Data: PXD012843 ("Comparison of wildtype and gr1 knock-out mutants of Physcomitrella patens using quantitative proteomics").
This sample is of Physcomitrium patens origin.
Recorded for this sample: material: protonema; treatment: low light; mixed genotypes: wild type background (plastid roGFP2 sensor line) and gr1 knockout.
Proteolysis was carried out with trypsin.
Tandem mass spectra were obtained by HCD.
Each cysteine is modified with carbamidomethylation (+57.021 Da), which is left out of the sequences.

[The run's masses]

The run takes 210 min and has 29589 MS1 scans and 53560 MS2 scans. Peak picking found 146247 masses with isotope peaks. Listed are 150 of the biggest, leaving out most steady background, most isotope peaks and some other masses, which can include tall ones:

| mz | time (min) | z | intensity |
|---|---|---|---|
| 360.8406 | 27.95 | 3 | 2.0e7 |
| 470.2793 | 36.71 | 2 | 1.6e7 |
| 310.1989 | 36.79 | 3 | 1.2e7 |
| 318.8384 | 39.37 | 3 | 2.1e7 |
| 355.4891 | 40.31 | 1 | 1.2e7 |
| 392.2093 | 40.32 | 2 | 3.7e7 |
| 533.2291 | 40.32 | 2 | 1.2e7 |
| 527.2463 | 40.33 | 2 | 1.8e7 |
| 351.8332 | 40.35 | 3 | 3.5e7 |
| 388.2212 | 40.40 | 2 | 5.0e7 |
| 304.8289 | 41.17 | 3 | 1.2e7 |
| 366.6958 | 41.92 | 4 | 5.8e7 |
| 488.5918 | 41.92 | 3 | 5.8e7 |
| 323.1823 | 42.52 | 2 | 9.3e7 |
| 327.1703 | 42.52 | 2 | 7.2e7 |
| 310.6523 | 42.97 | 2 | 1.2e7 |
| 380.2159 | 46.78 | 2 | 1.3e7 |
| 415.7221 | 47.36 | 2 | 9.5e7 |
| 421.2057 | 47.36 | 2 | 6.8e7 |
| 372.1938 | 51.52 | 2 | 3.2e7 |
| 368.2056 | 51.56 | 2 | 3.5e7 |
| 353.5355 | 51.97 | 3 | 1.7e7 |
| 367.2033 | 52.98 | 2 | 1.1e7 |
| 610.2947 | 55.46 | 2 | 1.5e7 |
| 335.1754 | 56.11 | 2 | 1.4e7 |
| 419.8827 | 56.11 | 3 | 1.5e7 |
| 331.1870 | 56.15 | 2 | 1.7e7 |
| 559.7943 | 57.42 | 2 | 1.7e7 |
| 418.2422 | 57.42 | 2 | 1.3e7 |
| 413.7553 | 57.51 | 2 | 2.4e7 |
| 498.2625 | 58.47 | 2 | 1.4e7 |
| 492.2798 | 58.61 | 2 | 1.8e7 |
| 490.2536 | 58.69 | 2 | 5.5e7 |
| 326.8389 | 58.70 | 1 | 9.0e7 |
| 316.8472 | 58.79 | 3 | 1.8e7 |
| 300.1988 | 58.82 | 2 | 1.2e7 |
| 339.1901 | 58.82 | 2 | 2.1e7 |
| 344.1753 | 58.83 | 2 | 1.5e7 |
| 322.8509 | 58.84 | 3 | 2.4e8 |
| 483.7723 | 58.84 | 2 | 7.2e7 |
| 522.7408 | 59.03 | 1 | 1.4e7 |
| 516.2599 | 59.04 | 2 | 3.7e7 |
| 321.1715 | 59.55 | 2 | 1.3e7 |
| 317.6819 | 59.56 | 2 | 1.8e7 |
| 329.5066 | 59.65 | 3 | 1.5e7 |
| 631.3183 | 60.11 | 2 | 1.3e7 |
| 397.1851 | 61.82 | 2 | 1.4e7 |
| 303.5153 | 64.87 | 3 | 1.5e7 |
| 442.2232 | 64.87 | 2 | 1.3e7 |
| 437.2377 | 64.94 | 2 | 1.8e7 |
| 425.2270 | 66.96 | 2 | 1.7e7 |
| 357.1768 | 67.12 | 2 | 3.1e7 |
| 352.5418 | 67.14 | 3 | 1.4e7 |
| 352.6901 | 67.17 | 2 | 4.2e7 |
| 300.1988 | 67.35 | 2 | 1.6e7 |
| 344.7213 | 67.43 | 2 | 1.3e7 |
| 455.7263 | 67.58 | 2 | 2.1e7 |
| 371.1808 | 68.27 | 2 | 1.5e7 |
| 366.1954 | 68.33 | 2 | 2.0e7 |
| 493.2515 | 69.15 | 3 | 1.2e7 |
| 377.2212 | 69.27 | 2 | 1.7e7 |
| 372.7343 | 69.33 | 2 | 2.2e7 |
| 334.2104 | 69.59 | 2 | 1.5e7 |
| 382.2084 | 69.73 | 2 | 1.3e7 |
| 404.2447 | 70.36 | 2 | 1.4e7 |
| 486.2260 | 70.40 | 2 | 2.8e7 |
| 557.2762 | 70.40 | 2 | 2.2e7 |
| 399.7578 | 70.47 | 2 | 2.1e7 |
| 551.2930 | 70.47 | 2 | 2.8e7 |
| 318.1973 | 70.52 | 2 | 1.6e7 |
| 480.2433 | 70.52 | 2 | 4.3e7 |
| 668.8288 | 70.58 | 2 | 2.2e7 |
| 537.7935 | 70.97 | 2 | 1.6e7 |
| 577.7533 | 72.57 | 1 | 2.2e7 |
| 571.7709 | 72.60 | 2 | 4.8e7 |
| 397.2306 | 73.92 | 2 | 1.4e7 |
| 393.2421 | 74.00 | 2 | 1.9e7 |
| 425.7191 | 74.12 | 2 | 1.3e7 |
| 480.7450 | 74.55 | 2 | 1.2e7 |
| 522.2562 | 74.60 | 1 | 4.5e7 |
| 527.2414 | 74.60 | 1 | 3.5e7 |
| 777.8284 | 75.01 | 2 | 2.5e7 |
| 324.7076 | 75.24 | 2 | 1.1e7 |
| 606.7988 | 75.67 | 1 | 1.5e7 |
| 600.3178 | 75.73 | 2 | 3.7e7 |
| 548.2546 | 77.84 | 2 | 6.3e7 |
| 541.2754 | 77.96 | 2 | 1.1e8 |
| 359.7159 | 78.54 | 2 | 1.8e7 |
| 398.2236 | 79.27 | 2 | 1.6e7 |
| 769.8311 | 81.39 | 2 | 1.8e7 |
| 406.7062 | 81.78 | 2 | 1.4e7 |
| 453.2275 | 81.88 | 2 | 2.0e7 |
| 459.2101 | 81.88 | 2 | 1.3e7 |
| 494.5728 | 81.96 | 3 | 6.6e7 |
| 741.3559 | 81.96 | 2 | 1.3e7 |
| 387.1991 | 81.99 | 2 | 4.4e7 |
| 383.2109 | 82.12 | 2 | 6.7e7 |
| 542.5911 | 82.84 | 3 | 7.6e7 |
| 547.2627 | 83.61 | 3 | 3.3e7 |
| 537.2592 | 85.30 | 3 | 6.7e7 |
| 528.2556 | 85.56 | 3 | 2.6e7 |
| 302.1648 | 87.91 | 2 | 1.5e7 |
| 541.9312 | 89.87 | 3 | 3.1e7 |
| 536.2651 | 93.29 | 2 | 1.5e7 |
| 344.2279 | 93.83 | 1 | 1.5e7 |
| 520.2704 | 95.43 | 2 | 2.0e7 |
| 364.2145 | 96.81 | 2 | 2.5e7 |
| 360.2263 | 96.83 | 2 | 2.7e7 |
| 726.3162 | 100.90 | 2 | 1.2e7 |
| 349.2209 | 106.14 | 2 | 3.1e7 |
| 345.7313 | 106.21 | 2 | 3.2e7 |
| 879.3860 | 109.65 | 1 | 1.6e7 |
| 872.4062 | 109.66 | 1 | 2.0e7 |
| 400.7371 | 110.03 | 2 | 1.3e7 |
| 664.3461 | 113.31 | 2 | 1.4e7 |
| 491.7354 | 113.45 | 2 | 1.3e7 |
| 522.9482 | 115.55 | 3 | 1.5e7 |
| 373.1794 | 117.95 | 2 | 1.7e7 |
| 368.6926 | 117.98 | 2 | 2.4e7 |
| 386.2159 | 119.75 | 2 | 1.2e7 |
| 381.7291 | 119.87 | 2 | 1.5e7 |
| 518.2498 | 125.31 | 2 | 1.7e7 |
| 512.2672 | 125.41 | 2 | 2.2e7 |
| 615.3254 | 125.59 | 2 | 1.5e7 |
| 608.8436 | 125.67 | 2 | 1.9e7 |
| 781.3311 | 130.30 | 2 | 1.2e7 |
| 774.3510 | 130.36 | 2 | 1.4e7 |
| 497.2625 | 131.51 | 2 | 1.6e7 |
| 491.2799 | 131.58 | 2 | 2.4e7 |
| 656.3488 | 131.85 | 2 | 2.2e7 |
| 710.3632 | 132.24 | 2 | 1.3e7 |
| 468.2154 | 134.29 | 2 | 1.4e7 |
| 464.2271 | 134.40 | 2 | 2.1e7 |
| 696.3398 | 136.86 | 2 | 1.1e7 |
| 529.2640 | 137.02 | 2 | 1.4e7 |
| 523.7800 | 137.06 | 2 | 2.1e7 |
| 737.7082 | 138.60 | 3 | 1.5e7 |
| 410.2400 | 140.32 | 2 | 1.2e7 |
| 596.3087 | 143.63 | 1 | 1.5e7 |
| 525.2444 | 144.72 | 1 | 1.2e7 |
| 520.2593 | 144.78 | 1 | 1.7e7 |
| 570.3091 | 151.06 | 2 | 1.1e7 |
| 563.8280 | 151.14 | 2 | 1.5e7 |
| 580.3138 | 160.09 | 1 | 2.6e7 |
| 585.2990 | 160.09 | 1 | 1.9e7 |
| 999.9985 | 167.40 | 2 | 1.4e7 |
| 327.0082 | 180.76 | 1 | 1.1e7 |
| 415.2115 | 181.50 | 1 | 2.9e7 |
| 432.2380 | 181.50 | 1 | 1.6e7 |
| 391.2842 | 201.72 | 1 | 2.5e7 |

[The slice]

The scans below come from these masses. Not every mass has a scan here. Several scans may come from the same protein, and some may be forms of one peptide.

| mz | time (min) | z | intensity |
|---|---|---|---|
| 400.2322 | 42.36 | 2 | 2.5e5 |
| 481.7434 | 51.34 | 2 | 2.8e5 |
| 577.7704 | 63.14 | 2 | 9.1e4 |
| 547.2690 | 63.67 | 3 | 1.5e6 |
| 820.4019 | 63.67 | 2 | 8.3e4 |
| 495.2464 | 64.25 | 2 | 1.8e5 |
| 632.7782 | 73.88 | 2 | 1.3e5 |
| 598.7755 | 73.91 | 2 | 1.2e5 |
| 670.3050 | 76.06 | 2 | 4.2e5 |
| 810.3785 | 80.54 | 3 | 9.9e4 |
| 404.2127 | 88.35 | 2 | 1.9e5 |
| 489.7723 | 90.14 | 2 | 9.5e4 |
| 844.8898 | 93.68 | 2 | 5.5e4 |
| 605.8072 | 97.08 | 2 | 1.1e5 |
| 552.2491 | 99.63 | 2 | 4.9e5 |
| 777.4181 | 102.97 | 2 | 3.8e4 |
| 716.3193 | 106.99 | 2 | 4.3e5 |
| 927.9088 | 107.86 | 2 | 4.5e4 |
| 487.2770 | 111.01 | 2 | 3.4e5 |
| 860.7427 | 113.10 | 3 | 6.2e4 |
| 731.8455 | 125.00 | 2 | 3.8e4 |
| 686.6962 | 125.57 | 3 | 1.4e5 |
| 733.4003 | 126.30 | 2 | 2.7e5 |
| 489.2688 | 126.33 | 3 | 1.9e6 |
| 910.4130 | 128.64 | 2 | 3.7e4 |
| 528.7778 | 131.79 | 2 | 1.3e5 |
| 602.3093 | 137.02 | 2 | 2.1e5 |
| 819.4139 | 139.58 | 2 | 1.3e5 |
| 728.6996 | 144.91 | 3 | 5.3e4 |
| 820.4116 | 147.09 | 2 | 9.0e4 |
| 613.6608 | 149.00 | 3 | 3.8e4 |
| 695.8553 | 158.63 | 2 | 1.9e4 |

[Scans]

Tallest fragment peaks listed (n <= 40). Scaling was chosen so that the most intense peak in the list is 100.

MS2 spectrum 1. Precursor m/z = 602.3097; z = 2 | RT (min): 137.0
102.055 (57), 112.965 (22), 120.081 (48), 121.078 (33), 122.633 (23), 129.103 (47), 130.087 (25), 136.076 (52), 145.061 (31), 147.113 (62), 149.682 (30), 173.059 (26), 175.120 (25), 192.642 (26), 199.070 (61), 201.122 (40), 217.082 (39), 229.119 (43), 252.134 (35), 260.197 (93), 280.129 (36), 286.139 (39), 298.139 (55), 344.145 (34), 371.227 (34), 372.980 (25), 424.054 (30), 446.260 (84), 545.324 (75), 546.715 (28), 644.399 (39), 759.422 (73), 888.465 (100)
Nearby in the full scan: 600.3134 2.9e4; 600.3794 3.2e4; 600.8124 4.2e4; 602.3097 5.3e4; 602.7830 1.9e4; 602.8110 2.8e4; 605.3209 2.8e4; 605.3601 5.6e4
Call: ESVEDVVADIK, probability 0.99
Protein: Uncharacterized protein (LOC112273415, A0A7I4C2T0)
Marked peaks: y1 = 147.113; y2 = 260.197; y4 = 446.260; y5 = 545.324; y6 = 644.399; y7 = 759.422; y8 = 888.465; b2 = 217.082; y1-H2O = 129.103; y1-NH3 = 130.087; b2-H2O = 199.070; b3-H2O = 298.139; a1 = 102.055; VE-CO internal = 201.122; VE internal = 229.119; VAD internal = 286.139; VED internal = 344.145

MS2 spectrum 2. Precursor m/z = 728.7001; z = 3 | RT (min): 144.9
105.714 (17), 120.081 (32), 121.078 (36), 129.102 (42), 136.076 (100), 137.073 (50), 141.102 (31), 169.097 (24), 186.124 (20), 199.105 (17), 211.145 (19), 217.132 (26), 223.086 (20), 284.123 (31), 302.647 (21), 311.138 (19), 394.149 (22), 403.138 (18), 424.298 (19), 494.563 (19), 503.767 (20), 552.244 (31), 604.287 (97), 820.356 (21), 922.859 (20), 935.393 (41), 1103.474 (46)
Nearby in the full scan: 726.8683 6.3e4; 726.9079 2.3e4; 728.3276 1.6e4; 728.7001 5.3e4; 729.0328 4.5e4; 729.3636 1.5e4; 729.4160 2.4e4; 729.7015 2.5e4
Call: GKPLVLYFYPADESPACTR, probability 0.90
Protein: thioredoxin-dependent peroxiredoxin (LOC112287191, A0A2K1JX47)
Marked peaks: y5 = 604.287; y5 2+ = 302.647; y7 = 820.356; y8 = 935.393; y10 = 1103.474; y10 2+ = 552.244; b2 = 186.124; b2-NH3 = 169.097; PL internal = 211.145; PAD internal = 284.123; YF internal = 311.138; Imm-F = 120.081; Imm-Y = 136.076

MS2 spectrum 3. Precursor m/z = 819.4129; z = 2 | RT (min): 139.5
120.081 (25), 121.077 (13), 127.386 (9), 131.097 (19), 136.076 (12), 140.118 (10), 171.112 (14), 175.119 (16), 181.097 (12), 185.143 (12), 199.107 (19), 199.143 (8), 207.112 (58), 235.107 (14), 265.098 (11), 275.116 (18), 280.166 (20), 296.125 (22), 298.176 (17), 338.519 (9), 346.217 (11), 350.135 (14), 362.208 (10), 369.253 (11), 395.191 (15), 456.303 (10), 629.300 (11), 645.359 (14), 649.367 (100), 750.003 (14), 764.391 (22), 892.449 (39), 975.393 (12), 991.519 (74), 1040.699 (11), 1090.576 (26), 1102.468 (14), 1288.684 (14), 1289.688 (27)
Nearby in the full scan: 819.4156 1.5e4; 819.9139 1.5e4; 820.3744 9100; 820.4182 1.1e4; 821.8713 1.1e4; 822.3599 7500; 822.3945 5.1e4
Call: SFDPTVVQDPTIYR, probability 0.99
Protein: Cyanate hydratase (CYN, A9TND9)
Marked peaks: y1 = 175.119; y5 = 649.367; y6 = 764.391; y7 = 892.449; y8 = 991.519; y9 = 1090.576; y11 = 1288.684; b2 = 235.107; b3 = 350.135; b6-H2O = 629.300; a2 = 207.112; PT-CO internal = 171.112; PT-H2O internal = 181.097; PT internal = 199.107; VV internal = 199.143; PTV-H2O internal = 280.166; PTV internal = 298.176; Imm-F = 120.081; Imm-Y = 136.076

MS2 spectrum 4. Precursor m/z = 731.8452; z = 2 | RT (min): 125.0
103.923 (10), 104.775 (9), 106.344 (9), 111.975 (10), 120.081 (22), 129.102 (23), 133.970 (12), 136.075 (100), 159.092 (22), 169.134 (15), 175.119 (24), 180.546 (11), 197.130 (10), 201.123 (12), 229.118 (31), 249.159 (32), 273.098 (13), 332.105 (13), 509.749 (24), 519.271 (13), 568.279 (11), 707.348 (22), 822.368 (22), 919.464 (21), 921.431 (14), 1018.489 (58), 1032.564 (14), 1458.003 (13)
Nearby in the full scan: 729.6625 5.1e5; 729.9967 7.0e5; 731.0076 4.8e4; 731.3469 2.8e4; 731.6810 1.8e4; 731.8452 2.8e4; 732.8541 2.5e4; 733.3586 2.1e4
Call: IDESPVDGNVFDR, probability 0.99
Protein: Myb-like domain-containing protein (LOC112273491, A0A2K1IUS1)
Marked peaks: y1 = 175.119; y6 = 707.348; y7 = 822.368; y8 = 921.431; y9 = 1018.489; y9 2+ = 509.749; b2 = 229.118; a2 = 201.123; DES internal = 332.105; Imm-F = 120.081

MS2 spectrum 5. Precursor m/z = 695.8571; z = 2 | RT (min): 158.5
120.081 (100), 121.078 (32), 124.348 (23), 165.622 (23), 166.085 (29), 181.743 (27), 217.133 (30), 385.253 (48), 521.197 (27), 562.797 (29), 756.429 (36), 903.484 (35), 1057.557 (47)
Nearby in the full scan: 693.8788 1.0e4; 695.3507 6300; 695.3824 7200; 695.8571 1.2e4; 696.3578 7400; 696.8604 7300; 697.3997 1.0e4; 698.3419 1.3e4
Call: FDAGPFEIEPIR, probability 0.90
Protein: Myb-like domain-containing protein (LOC112273491, A0A2K1IUS1)
Marked peaks: y3 = 385.253; y6 = 756.429; y7 = 903.484; y9 = 1057.557; Imm-F = 120.081

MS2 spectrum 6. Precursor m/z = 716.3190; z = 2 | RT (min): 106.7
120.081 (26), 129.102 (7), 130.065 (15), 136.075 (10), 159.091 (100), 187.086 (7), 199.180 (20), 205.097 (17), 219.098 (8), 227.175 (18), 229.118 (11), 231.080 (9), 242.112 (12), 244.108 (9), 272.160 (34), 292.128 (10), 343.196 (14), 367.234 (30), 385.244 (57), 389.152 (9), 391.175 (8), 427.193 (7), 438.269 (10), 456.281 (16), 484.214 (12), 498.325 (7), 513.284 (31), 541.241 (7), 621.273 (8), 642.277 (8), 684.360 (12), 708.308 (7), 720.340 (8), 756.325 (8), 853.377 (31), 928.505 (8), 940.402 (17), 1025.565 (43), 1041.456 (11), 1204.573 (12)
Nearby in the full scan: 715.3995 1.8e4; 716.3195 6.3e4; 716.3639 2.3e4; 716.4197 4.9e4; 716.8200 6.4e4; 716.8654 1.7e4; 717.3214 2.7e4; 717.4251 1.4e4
Call: FGWTSPNTGHNVD, probability 0.99
Protein: ATP-grasp domain-containing protein (PHYPA_028352, A0A2K1IK56)
Marked peaks: y4 = 484.214; y6 = 642.277; y7 = 756.325; y8 = 853.377; y8 2+ = 427.193; y9 = 940.402; y10 = 1041.456; b2 = 205.097; b3 = 391.175; b2-H2O = 187.086; PNTGHN internal = 621.273; Imm-F = 120.081; Imm-W = 159.091

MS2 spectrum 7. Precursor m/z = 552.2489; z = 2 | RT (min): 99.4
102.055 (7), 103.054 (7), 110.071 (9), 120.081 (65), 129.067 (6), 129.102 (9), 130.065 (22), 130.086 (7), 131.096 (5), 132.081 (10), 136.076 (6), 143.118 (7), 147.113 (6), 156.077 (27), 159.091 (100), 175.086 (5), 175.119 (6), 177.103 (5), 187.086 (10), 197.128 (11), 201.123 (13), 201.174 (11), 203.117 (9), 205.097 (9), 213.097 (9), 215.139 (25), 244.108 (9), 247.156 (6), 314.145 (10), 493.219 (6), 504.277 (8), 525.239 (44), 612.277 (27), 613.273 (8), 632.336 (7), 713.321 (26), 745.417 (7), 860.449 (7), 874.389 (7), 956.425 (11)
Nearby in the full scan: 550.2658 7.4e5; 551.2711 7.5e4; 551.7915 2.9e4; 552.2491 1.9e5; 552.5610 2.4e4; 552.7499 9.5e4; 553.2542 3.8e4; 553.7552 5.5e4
Against scan 6, the neutral mass is about 328.14 Da lighter. The peaks in common include that scan's b2. Moved by the same mass: scan 6's y4 to 156.077 (y1 here), y6 to 314.145 (y3 here), y8 to 525.239 (y5 here), y10 to 713.321 (y7 here).
Call: FGWTSPNTGH, probability 0.99
Protein: ATP-grasp domain-containing protein (PHYPA_028352, A0A2K1IK56)
Marked peaks: y1 = 156.077; y2 = 213.097; y3 = 314.145; y5 = 525.239; y6 = 612.277; y7 = 713.321; y9 = 956.425; b2 = 205.097; b2-H2O = 187.086; b8-NH3 = 874.389; a2 = 177.103; GW internal = 244.108; Imm-H = 110.071; Imm-F = 120.081; Imm-W = 159.091

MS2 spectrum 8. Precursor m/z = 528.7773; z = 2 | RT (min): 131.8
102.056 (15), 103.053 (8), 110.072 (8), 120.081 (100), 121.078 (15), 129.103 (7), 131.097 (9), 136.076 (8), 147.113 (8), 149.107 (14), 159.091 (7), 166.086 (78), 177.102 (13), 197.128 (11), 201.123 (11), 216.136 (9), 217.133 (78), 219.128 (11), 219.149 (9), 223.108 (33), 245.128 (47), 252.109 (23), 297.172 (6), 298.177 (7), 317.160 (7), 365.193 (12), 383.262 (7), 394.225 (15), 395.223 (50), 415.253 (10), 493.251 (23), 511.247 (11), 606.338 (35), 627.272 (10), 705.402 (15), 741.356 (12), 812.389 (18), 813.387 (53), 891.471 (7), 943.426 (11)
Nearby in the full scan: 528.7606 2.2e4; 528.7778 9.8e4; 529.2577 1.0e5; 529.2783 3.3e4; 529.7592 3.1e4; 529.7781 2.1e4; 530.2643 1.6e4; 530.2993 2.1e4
Call: NHLQLVEGF, probability 0.99
Protein: ATP-grasp domain-containing protein (PHYPA_028352, A0A2K1IK56)
Marked peaks: y1 = 166.086; y2 = 223.108; b2 = 252.109; b3 = 365.193; b4 = 493.251; b5 = 606.338; b6 = 705.402; b8 = 891.471; Imm-E = 102.056; Imm-H = 110.072; Imm-F = 120.081

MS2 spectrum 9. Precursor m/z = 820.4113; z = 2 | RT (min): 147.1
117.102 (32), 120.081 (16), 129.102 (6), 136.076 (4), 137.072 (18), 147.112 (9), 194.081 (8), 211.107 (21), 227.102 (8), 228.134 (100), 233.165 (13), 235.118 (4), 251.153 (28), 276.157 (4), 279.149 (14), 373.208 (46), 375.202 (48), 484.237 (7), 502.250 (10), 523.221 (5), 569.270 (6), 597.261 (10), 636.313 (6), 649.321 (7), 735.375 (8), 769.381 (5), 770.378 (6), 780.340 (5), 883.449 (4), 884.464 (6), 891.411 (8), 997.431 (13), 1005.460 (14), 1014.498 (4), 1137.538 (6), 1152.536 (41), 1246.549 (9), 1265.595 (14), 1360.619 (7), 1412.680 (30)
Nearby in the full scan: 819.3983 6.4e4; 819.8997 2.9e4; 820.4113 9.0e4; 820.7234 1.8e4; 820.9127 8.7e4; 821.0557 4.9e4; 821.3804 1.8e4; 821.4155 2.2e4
Call: VQFIFNNQFEPEK, probability 0.99
Protein: thioredoxin-dependent peroxiredoxin (LOC112287191, A0A2K1JX47)
Marked peaks: y1 = 147.112; y2 = 276.157; y3 = 373.208; y4 = 502.250; y5 = 649.321; y7 = 891.411; y8 = 1005.460; y9 = 1152.536; y11 = 1412.680; b2 = 228.134; b3 = 375.202; y1-H2O = 129.102; y4-H2O = 484.237; b2-NH3 = 211.107; EP internal = 227.102; Imm-F = 120.081

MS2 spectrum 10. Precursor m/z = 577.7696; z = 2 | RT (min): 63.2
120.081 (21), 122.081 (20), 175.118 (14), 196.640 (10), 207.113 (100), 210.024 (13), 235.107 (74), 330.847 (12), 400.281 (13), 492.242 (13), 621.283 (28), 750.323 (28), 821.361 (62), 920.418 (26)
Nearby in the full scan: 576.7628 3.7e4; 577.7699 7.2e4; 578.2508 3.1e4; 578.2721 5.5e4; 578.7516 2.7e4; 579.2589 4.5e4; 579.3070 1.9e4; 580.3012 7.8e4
Call: SFVAEETSER, probability 0.99
Protein: Myb-like domain-containing protein (LOC112273491, A0A2K1IUS1)
Marked peaks: y1 = 175.118; y4 = 492.242; y5 = 621.283; y6 = 750.323; y7 = 821.361; y8 = 920.418; b2 = 235.107; a2 = 207.113; Imm-F = 120.081

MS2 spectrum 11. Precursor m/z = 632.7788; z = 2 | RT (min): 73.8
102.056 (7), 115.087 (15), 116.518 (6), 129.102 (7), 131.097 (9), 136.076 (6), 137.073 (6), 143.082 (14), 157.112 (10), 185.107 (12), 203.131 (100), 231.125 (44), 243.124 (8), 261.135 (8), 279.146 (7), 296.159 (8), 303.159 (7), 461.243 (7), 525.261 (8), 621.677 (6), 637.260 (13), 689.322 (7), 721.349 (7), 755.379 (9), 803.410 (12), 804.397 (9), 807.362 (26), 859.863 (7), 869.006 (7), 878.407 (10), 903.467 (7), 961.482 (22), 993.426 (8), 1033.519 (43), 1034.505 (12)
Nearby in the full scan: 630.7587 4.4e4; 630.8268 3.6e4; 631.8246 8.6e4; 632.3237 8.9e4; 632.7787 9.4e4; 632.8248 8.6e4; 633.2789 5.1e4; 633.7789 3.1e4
Call: AAEDAGLMDESR, probability 0.90
Protein: Uncharacterized protein (LOC112273415, A0A7I4C2T0)
Marked peaks: y5 = 637.260; y7 = 807.362; y8 = 878.407; y9 = 993.426; b2 = 143.082; a2 = 115.087; Imm-E = 102.056

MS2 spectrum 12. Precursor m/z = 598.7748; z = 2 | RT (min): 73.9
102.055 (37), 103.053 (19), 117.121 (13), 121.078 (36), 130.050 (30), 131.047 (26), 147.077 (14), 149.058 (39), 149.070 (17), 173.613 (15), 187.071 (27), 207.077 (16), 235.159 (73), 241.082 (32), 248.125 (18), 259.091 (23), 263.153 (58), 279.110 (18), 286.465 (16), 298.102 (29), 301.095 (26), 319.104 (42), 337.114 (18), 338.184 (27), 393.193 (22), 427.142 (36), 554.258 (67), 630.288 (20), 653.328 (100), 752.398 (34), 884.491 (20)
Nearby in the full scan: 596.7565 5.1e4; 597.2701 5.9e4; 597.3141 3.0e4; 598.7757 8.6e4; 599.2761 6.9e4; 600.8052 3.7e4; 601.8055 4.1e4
Call: EGEEVVSEYR, probability 0.99
Protein: Uncharacterized protein (LOC112273415, A0A7I4C2T0)
Marked peaks: y2 = 338.184; y4 = 554.258; y5 = 653.328; y6 = 752.398; b2 = 187.071; b3-H2O = 298.102; a1 = 102.055

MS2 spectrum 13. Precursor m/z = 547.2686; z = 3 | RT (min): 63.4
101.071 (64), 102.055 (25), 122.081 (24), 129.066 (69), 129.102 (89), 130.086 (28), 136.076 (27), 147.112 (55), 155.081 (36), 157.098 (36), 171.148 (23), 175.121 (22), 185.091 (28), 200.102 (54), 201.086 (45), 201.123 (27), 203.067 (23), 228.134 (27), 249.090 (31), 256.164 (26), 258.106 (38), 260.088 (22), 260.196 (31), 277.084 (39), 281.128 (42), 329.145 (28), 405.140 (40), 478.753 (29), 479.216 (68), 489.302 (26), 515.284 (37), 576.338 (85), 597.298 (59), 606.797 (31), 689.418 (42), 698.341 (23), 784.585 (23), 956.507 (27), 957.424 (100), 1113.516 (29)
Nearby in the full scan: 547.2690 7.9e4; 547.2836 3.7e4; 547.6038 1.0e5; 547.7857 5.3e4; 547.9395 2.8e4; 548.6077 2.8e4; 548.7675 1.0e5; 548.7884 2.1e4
Call: AGAEVVGVSGDTPESHK, probability 0.99
Protein: thioredoxin-dependent peroxiredoxin (LOC112287191, A0A2K1JX47)
Marked peaks: y1 = 147.112; y5 = 597.298; y6 = 698.341; y9 = 957.424; y9 2+ = 479.216; y11 = 1113.516; y12 2+ = 606.797; b2 = 129.066; b3 = 200.102; b4 = 329.145; y1-H2O = 129.102; y1-NH3 = 130.086; a2 = 101.071; VVG internal = 256.164; GAE internal = 258.106; SGD internal = 260.088; Imm-E = 102.055

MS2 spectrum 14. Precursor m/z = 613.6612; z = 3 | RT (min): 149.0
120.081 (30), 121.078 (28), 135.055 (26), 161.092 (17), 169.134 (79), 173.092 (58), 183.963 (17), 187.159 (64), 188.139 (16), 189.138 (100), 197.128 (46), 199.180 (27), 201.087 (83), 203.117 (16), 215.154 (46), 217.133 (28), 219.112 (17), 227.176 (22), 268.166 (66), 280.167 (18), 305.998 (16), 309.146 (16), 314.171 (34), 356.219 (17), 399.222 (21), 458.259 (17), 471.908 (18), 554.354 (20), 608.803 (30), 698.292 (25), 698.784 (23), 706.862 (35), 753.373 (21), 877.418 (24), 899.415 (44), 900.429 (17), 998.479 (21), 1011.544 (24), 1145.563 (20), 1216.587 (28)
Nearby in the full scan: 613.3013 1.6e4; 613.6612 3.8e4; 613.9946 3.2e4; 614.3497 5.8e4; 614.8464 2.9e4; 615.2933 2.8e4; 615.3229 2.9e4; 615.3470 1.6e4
Call: EALLPVAFVTEEHEVR, probability 0.90
Protein: Uncharacterized protein (LOC112273415, A0A7I4C2T0)
Marked peaks: y7 = 899.415; y8 = 998.479; y9 = 1145.563; y10 = 1216.587; y10 2+ = 608.803; y12 2+ = 706.862; b2 = 201.087; b3 = 314.171; a2 = 173.092; PVA internal = 268.166; Imm-F = 120.081

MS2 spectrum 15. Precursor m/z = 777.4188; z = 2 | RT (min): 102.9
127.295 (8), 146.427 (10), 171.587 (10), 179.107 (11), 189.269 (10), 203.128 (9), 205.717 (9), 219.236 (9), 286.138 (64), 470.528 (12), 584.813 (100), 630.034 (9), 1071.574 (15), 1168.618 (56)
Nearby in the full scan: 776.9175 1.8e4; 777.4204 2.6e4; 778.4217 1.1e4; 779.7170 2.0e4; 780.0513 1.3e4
Call: GDIVPPVGLKDEEGK at M+1, probability 0.60; alternatively another sequence or form, probability 0.40
Protein: thioredoxin-dependent peroxiredoxin (LOC112287191, A0A2K1JX47), if the peptide is right
Marked peaks: y10 = 1071.574; y11 = 1168.618; y11 2+ = 584.813; b3 = 286.138

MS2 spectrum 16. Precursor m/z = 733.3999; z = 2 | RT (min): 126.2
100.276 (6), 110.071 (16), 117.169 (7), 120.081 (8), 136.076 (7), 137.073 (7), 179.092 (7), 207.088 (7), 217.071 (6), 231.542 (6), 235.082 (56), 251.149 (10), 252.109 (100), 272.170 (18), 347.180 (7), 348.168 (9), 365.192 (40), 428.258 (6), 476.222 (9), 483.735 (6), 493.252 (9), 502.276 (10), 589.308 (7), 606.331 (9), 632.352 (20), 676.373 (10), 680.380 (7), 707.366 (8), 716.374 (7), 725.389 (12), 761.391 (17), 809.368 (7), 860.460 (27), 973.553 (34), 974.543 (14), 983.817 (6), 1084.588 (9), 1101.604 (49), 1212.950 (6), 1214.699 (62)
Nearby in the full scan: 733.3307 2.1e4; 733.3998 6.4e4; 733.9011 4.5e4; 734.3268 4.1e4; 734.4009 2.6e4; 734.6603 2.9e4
Against scan 8, this peptide measures about 409.25 Da heavier. Recurring here: scan 8's b2, b3, b4 and b5. Moved by the same mass: scan 8's y2 to 632.352 (y6 here).
Call: NHLQLVEGFGVPR, probability 0.99
Protein: ATP-grasp domain-containing protein (PHYPA_028352, A0A2K1IK56)
Marked peaks: y2 = 272.170; y4 = 428.258; y6 = 632.352; y7 = 761.391; y8 = 860.460; y9 = 973.553; y10 = 1101.604; y11 = 1214.699; y12 2+ = 676.373; b2 = 252.109; b3 = 365.192; b4 = 493.252; b5 = 606.331; y10-NH3 = 1084.588; b2-NH3 = 235.082; b3-H2O = 347.180; b3-NH3 = 348.168; b4-NH3 = 476.222; b5-NH3 = 589.308; HL internal = 251.149; Imm-H = 110.071; Imm-F = 120.081

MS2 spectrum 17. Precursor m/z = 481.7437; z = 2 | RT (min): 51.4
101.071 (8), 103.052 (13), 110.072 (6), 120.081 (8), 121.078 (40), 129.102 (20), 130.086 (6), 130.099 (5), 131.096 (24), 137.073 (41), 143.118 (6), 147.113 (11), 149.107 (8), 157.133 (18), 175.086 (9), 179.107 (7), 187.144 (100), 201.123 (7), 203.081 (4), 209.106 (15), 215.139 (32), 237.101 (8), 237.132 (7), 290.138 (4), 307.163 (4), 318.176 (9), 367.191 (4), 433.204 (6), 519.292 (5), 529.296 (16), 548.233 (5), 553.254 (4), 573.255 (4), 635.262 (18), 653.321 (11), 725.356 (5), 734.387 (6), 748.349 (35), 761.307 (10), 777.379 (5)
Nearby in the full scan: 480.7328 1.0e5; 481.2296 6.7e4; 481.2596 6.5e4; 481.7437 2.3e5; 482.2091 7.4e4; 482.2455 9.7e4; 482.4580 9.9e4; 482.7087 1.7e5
Call: TLLSDDGNK, probability 0.99
Protein: thioredoxin-dependent peroxiredoxin (LOC112287191, A0A2K1JX47)
Marked peaks: y1 = 147.113; y3 = 318.176; y4 = 433.204; y5 = 548.233; y6 = 635.262; y7 = 748.349; b2 = 215.139; y1-H2O = 129.102; y1-NH3 = 130.086; a2 = 187.144

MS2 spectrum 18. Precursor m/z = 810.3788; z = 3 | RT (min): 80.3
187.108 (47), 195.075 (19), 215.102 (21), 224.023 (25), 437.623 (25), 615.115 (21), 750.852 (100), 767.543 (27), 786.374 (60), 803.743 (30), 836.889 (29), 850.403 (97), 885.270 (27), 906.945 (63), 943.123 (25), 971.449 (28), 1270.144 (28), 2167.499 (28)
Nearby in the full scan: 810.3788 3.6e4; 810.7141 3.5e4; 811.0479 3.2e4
Call: DVSGEELQAPASEQRPASGSEER, probability 0.90
Protein: Uncharacterized protein (LOC112273415, A0A7I4C2T0)
Marked peaks: y14 2+ = 750.852; y15 2+ = 786.374; y16 2+ = 850.403; y17 2+ = 906.945; b2 = 215.102; a2 = 187.108

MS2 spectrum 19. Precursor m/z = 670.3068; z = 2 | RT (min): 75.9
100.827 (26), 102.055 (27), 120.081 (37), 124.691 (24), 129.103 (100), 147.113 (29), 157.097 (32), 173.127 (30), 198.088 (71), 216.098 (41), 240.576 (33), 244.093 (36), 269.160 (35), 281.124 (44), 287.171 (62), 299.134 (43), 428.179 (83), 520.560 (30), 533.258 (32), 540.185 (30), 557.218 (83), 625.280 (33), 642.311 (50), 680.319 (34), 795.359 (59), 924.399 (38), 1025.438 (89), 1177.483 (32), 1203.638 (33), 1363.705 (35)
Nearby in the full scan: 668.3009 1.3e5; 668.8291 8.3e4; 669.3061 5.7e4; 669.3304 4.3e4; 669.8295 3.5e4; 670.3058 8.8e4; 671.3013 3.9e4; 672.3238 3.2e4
Call: GTGVTEDFEEQK, probability 0.99
Protein: Photosynthesis system II assembly factor Ycf48/Hcf136-like domain-containing protein (PHYPA_019481, A0A2K1JCF0)
Marked peaks: y1 = 147.113; y4 = 533.258; y5 = 680.319; y6 = 795.359; y7 = 924.399; y8 = 1025.438; b3 = 216.098; y1-H2O = 129.103; b3-H2O = 198.088; Imm-E = 102.055; Imm-F = 120.081

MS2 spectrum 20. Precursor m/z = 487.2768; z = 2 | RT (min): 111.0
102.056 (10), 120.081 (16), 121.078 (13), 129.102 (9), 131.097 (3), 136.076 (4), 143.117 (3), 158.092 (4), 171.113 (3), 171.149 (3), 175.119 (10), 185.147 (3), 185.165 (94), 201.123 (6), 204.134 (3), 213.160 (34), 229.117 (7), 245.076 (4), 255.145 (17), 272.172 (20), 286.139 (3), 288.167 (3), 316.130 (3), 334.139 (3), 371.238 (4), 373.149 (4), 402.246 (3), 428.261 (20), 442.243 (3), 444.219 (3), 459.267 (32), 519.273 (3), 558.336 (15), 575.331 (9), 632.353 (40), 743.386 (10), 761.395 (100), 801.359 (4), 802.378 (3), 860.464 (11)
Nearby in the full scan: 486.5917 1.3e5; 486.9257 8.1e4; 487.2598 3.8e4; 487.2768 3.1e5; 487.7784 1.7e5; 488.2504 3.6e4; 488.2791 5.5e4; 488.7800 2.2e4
Relative to scan 16, this peptide measures about 492.25 Da lighter. The peaks in common include that scan's y2, y4, y6, y7 and y8.
Call: LVEGFGVPR, probability 0.99
Protein: ATP-grasp domain-containing protein (PHYPA_028352, A0A2K1IK56)
Marked peaks: y1 = 175.119; y2 = 272.172; y3 = 371.238; y4 = 428.261; y5 = 575.331; y5 2+ = 288.167; y6 = 632.353; y7 = 761.395; y8 = 860.464; b2 = 213.160; y1-NH3 = 158.092; y2-NH3 = 255.145; y7-H2O = 743.386; a2 = 185.165; VE-CO internal = 201.123; VE internal = 229.117; VEG internal = 286.139; EGF-H2O internal = 316.130; EGF internal = 334.139; Imm-E = 102.056; Imm-F = 120.081

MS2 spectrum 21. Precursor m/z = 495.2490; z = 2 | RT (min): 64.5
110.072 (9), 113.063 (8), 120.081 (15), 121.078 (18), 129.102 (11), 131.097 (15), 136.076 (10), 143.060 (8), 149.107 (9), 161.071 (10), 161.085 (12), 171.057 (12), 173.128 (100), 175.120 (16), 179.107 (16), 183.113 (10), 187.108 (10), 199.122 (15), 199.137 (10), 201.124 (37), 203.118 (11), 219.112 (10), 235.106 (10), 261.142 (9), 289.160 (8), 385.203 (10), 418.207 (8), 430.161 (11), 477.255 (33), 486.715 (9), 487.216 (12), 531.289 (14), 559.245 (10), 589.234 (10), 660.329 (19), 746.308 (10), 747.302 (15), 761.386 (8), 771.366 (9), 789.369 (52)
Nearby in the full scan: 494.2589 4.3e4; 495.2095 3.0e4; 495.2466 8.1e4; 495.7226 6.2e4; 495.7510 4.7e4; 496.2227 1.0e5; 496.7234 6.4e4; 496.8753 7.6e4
Call: SLEEIENR, probability 0.99
Protein: Uncharacterized protein (LOC112273415, A0A7I4C2T0)
Marked peaks: y1 = 175.120; y2 = 289.160; y3 = 418.207; y4 = 531.289; y5 = 660.329; y6 = 789.369; b2 = 201.124; y6-H2O = 771.366; b2-H2O = 183.113; a2 = 173.128

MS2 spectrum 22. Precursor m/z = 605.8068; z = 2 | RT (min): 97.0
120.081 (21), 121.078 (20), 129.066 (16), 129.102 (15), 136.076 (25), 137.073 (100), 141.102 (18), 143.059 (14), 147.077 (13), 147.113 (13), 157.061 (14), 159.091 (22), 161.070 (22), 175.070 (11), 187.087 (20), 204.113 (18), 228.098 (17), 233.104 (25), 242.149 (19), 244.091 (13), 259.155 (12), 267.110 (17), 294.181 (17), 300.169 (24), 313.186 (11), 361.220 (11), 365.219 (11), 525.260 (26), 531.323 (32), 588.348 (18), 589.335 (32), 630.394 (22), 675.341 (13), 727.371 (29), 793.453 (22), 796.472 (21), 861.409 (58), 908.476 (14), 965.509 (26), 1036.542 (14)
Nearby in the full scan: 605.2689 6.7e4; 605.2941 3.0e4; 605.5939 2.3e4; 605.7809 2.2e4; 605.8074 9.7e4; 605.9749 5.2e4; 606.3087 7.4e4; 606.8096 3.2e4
Call: SSAGDYVAVVSR, probability 0.99
Protein: a variant or close relative of Photosynthesis system II assembly factor Ycf48/Hcf136-like domain-containing protein (PHYPA_019481, A0A2K1JCF0)
Marked peaks: y3 = 361.220; y5 = 531.323; y6 = 630.394; y7 = 793.453; y8 = 908.476; y9 = 965.509; y10 = 1036.542; b2 = 175.070; b2-H2O = 157.061; b3-H2O = 228.098; a2 = 147.077; AGD internal = 244.091; Imm-Y = 136.076

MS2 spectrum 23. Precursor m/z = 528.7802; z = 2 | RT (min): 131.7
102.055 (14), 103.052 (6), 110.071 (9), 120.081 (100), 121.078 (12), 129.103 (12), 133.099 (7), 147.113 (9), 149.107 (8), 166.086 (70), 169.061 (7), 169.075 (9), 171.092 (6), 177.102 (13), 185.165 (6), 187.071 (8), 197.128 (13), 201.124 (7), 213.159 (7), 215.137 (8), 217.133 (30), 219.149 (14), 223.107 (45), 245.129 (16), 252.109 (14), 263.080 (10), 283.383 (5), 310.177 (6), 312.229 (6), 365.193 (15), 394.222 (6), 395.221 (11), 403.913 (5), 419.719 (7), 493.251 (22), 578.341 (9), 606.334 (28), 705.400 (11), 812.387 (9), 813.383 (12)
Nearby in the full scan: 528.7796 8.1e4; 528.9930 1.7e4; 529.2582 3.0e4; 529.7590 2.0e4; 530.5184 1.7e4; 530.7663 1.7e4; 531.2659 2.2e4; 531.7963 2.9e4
Same precursor as scan 8 and at about the same time. Recurring here: scan 8's b2, b3, b4, b5, b6, y1 and y2.
Call: NHLQLVEGF, probability 0.99
Protein: ATP-grasp domain-containing protein (PHYPA_028352, A0A2K1IK56)
Marked peaks: y1 = 166.086; y2 = 223.107; b2 = 252.109; b3 = 365.193; b4 = 493.251; b5 = 606.334; b6 = 705.400; a5 = 578.341; EG-H2O internal = 169.061; LV-CO internal = 185.165; EG internal = 187.071; LV internal = 213.159; Imm-E = 102.055; Imm-H = 110.071; Imm-F = 120.081

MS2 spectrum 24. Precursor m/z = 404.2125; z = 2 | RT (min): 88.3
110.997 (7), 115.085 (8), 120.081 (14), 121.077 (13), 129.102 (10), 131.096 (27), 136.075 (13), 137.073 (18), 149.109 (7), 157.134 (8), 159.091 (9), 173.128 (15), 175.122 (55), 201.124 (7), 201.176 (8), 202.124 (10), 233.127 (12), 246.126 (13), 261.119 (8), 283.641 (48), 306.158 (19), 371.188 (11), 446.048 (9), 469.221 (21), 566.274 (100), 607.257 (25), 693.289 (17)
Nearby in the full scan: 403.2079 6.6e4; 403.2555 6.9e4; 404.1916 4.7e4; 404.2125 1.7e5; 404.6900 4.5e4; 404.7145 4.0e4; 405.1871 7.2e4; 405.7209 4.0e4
Call: AGLPYMR, probability 0.95
Protein: ATP-grasp domain-containing protein (PHYPA_028352, A0A2K1IK56)
Marked peaks: y2 = 306.158; y3 = 469.221; y4 = 566.274; y4 2+ = 283.641; Imm-Y = 136.075

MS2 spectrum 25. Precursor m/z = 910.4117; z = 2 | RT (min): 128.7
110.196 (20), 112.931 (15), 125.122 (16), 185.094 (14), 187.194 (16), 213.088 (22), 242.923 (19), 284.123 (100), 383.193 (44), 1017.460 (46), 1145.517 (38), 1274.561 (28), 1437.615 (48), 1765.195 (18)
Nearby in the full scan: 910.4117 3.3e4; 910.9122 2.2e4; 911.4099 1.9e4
Call: DPAVYEQPEEFNPER, probability 0.90
Protein: Cytochrome P450 (LOC112274259, A9TW51)
Marked peaks: y8 = 1017.460; y9 = 1145.517; y10 = 1274.561; y11 = 1437.615; b2 = 213.088; b3 = 284.123; b4 = 383.193; a2 = 185.094

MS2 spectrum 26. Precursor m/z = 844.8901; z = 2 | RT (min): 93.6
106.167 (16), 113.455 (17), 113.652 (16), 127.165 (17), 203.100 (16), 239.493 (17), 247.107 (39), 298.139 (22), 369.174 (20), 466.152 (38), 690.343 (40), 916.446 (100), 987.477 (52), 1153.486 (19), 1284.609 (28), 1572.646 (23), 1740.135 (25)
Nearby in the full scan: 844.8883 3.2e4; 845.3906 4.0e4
Call: TTDSPEAAPEPDMTVK, probability 0.90
Protein: Uncharacterized protein (LOC112273415, A0A7I4C2T0)
Marked peaks: y6 = 690.343; y8 = 916.446; y9 = 987.477; y12 = 1284.609; b2 = 203.100; PEA internal = 298.139; PEAA internal = 369.174

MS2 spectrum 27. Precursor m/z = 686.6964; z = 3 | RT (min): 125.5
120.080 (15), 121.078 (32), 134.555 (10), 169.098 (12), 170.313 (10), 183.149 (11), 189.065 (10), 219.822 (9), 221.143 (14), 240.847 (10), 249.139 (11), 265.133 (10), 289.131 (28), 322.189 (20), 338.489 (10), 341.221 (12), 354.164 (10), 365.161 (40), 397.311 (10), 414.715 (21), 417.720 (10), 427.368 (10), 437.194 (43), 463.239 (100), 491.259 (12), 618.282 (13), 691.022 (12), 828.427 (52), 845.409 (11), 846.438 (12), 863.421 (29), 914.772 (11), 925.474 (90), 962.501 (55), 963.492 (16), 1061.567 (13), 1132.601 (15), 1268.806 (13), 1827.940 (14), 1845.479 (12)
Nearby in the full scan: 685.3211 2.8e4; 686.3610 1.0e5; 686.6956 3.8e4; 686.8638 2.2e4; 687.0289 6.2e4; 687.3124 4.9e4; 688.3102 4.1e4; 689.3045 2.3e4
Call: AIHPIDSEVVAPPLGEQER at M+1, probability 0.90
Protein: Uncharacterized protein (LOC112273415, A0A7I4C2T0)
Marked peaks: y5 = 618.282; y7 = 828.427; y7 2+ = 414.715; y8 = 925.474; y8 2+ = 463.239; b3 = 322.189; b8 = 863.421; b9 = 962.501; b10 = 1061.567; b11 = 1132.601; b8-H2O = 845.409; AP internal = 169.098

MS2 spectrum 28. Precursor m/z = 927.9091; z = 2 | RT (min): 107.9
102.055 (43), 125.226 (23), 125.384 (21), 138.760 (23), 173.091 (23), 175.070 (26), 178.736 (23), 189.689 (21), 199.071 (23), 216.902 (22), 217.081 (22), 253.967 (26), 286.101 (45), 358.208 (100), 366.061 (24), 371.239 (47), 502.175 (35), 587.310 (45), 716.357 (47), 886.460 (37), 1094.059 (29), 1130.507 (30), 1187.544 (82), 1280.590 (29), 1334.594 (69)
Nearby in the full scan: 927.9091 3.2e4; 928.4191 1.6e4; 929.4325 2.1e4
Call: SSESEFGDEAVESEPVR at M+1, probability 0.90
Protein: Uncharacterized protein (LOC112273415, A0A7I4C2T0)
Marked peaks: y3 = 371.239; y5 = 587.310; y6 = 716.357; y8 = 886.460; y11 = 1187.544; b2 = 175.070; b3-H2O = 286.101; b5-H2O = 502.175; Imm-E = 102.055

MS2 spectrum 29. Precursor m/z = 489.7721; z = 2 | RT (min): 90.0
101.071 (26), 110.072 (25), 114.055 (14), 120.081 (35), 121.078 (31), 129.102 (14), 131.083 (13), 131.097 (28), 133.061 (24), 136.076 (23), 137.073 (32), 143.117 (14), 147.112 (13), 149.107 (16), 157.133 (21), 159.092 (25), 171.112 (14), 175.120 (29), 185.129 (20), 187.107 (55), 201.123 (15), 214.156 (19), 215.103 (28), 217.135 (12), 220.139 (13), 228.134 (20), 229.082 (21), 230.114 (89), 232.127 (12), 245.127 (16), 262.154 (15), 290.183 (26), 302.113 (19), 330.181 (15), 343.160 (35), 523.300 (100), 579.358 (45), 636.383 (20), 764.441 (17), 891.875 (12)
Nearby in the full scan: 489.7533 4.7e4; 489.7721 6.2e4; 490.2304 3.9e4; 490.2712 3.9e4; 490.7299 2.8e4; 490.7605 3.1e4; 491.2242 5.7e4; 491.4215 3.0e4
Call: DVQIPPGPR, probability 0.95
Protein: SAM domain-containing protein (PHYPA_021174, A0A2K1J962)
Marked peaks: y1 = 175.120; y5 = 523.300; y5 2+ = 262.154; y6 = 636.383; y7 = 764.441; b2 = 215.103; b3 = 343.160; a2 = 187.107; Imm-Q = 101.071

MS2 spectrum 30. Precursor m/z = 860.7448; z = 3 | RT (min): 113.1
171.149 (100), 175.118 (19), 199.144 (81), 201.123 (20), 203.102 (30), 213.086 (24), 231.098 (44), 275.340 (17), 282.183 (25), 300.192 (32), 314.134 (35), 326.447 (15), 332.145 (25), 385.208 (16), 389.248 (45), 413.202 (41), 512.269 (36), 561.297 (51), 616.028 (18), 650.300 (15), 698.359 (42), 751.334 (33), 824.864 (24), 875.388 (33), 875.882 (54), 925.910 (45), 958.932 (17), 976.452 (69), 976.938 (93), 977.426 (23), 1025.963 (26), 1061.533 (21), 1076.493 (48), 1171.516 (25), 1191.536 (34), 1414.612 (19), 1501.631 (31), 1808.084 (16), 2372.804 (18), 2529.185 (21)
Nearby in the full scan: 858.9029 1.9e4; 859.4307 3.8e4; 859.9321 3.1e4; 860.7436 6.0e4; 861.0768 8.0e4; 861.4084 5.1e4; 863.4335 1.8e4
Call: VVTETVTTTFSDQTDEQHGDTIR, probability 0.99
Protein: Uncharacterized protein (LOC112273415, A0A7I4C2T0)
Marked peaks: y1 = 175.118; y3 = 389.248; y5 = 561.297; y6 = 698.359; y10 = 1171.516; y11 2+ = 650.300; y12 = 1414.612; y13 = 1501.631; y13 2+ = 751.334; y14 2+ = 824.864; y15 2+ = 875.388; y16 2+ = 925.910; y18 2+ = 1025.963; y19 2+ = 1076.493; y21 2+ = 1191.536; b2 = 199.144; b3 = 300.192; b3-H2O = 282.183; b5-H2O = 512.269; a2 = 171.149; VT internal = 201.123; TT internal = 203.102; TE-H2O internal = 213.086; TE internal = 231.098; TET-H2O internal = 314.134; TET internal = 332.145; y15 2+ iso1 = 875.882

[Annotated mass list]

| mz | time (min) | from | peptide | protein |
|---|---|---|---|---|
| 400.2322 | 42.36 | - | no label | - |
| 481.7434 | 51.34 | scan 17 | TLLSDDGNK | thioredoxin-dependent peroxiredoxin (A0A2K1JX47) |
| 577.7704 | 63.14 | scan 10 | SFVAEETSER | Myb-like domain-containing protein (A0A2K1IUS1) |
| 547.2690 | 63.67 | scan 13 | AGAEVVGVSGDTPESHK | thioredoxin-dependent peroxiredoxin (A0A2K1JX47) |
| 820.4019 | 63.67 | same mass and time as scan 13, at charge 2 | AGAEVVGVSGDTPESHK | thioredoxin-dependent peroxiredoxin (A0A2K1JX47) |
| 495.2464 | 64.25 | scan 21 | SLEEIENR | Uncharacterized protein (A0A7I4C2T0) |
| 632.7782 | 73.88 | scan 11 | AAEDAGLMDESR | Uncharacterized protein (A0A7I4C2T0) |
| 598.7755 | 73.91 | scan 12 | EGEEVVSEYR | Uncharacterized protein (A0A7I4C2T0) |
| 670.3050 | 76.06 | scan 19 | GTGVTEDFEEQK | Photosynthesis system II assembly factor Ycf48/Hcf136-like domain-containing protein (A0A2K1JCF0) |
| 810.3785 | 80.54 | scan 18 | DVSGEELQAPASEQRPASGSEER | Uncharacterized protein (A0A7I4C2T0) |
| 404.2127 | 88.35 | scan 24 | AGLPYMR | ATP-grasp domain-containing protein (A0A2K1IK56) |
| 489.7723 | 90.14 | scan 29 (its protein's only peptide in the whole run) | DVQIPPGPR | SAM domain-containing protein (A0A2K1J962) (rests on one peptide) |
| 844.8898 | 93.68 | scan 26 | TTDSPEAAPEPDMTVK | Uncharacterized protein (A0A7I4C2T0) |
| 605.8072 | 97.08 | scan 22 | SSAGDYVAVVSR | a variant or close relative of Photosynthesis system II assembly factor Ycf48/Hcf136-like domain-containing protein (A0A2K1JCF0) |
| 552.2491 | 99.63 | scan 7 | FGWTSPNTGH | ATP-grasp domain-containing protein (A0A2K1IK56) |
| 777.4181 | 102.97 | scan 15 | GDIVPPVGLKDEEGK at M+1 (uncertain) | thioredoxin-dependent peroxiredoxin (A0A2K1JX47), if the peptide is right |
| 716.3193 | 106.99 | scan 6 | FGWTSPNTGHNVD | ATP-grasp domain-containing protein (A0A2K1IK56) |
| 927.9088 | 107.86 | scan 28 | SSESEFGDEAVESEPVR at M+1 | Uncharacterized protein (A0A7I4C2T0) |
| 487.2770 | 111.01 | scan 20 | LVEGFGVPR | ATP-grasp domain-containing protein (A0A2K1IK56) |
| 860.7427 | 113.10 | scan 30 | VVTETVTTTFSDQTDEQHGDTIR | Uncharacterized protein (A0A7I4C2T0) |
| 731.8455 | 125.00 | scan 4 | IDESPVDGNVFDR | Myb-like domain-containing protein (A0A2K1IUS1) |
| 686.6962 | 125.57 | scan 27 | AIHPIDSEVVAPPLGEQER at M+1 | Uncharacterized protein (A0A7I4C2T0) |
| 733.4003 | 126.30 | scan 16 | NHLQLVEGFGVPR | ATP-grasp domain-containing protein (A0A2K1IK56) |
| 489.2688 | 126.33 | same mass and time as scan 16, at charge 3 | NHLQLVEGFGVPR | ATP-grasp domain-containing protein (A0A2K1IK56) |
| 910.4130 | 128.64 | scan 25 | DPAVYEQPEEFNPER | Cytochrome P450 (A9TW51) |
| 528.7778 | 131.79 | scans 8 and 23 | NHLQLVEGF | ATP-grasp domain-containing protein (A0A2K1IK56) |
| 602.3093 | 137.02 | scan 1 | ESVEDVVADIK | Uncharacterized protein (A0A7I4C2T0) |
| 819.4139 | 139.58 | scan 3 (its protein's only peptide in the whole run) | SFDPTVVQDPTIYR | CYN (rests on one peptide) |
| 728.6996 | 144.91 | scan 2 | GKPLVLYFYPADESPACTR | thioredoxin-dependent peroxiredoxin (A0A2K1JX47) |
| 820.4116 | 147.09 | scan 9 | VQFIFNNQFEPEK | thioredoxin-dependent peroxiredoxin (A0A2K1JX47) |
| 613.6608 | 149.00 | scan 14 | EALLPVAFVTEEHEVR | Uncharacterized protein (A0A7I4C2T0) |
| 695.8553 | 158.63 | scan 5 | FDAGPFEIEPIR | Myb-like domain-containing protein (A0A2K1IUS1) |

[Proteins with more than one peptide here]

- Scans 1, 11, 12, 14, 18, 21, 26, 27, 28 and 30: 10 peptides of Uncharacterized protein (LOC112273415, A0A7I4C2T0). These scans cover residues 90-99, 213-220, 340-356, 375-385, 846-864, 882-904, 1047-1062, 1176-1191, 1551-1573 and 1846-1857 of its 2034 residues.
- Scans 2, 9, 13 and 17: 4 peptides of thioredoxin-dependent peroxiredoxin (LOC112287191, A0A2K1JX47). These scans cover residues 99-117, 132-148, 159-167 and 196-208 of its 219 residues. Scan 15 may belong here too.
- Scans 4, 5 and 10: 3 peptides of Myb-like domain-containing protein (LOC112273491, A0A2K1IUS1). These scans cover residues 226-237, 265-277 and 737-746 of its 988 residues.
- Scans 6, 7, 8, 16, 20, 23 and 24: 6 peptides of ATP-grasp domain-containing protein (PHYPA_028352, A0A2K1IK56). These scans cover residues 543-549, 552-564 and 575-587 of its 618 residues.
- Scans 19 and 22: 2 peptides of Photosynthesis system II assembly factor Ycf48/Hcf136-like domain-containing protein (PHYPA_019481, A0A2K1JCF0) or of its close relatives.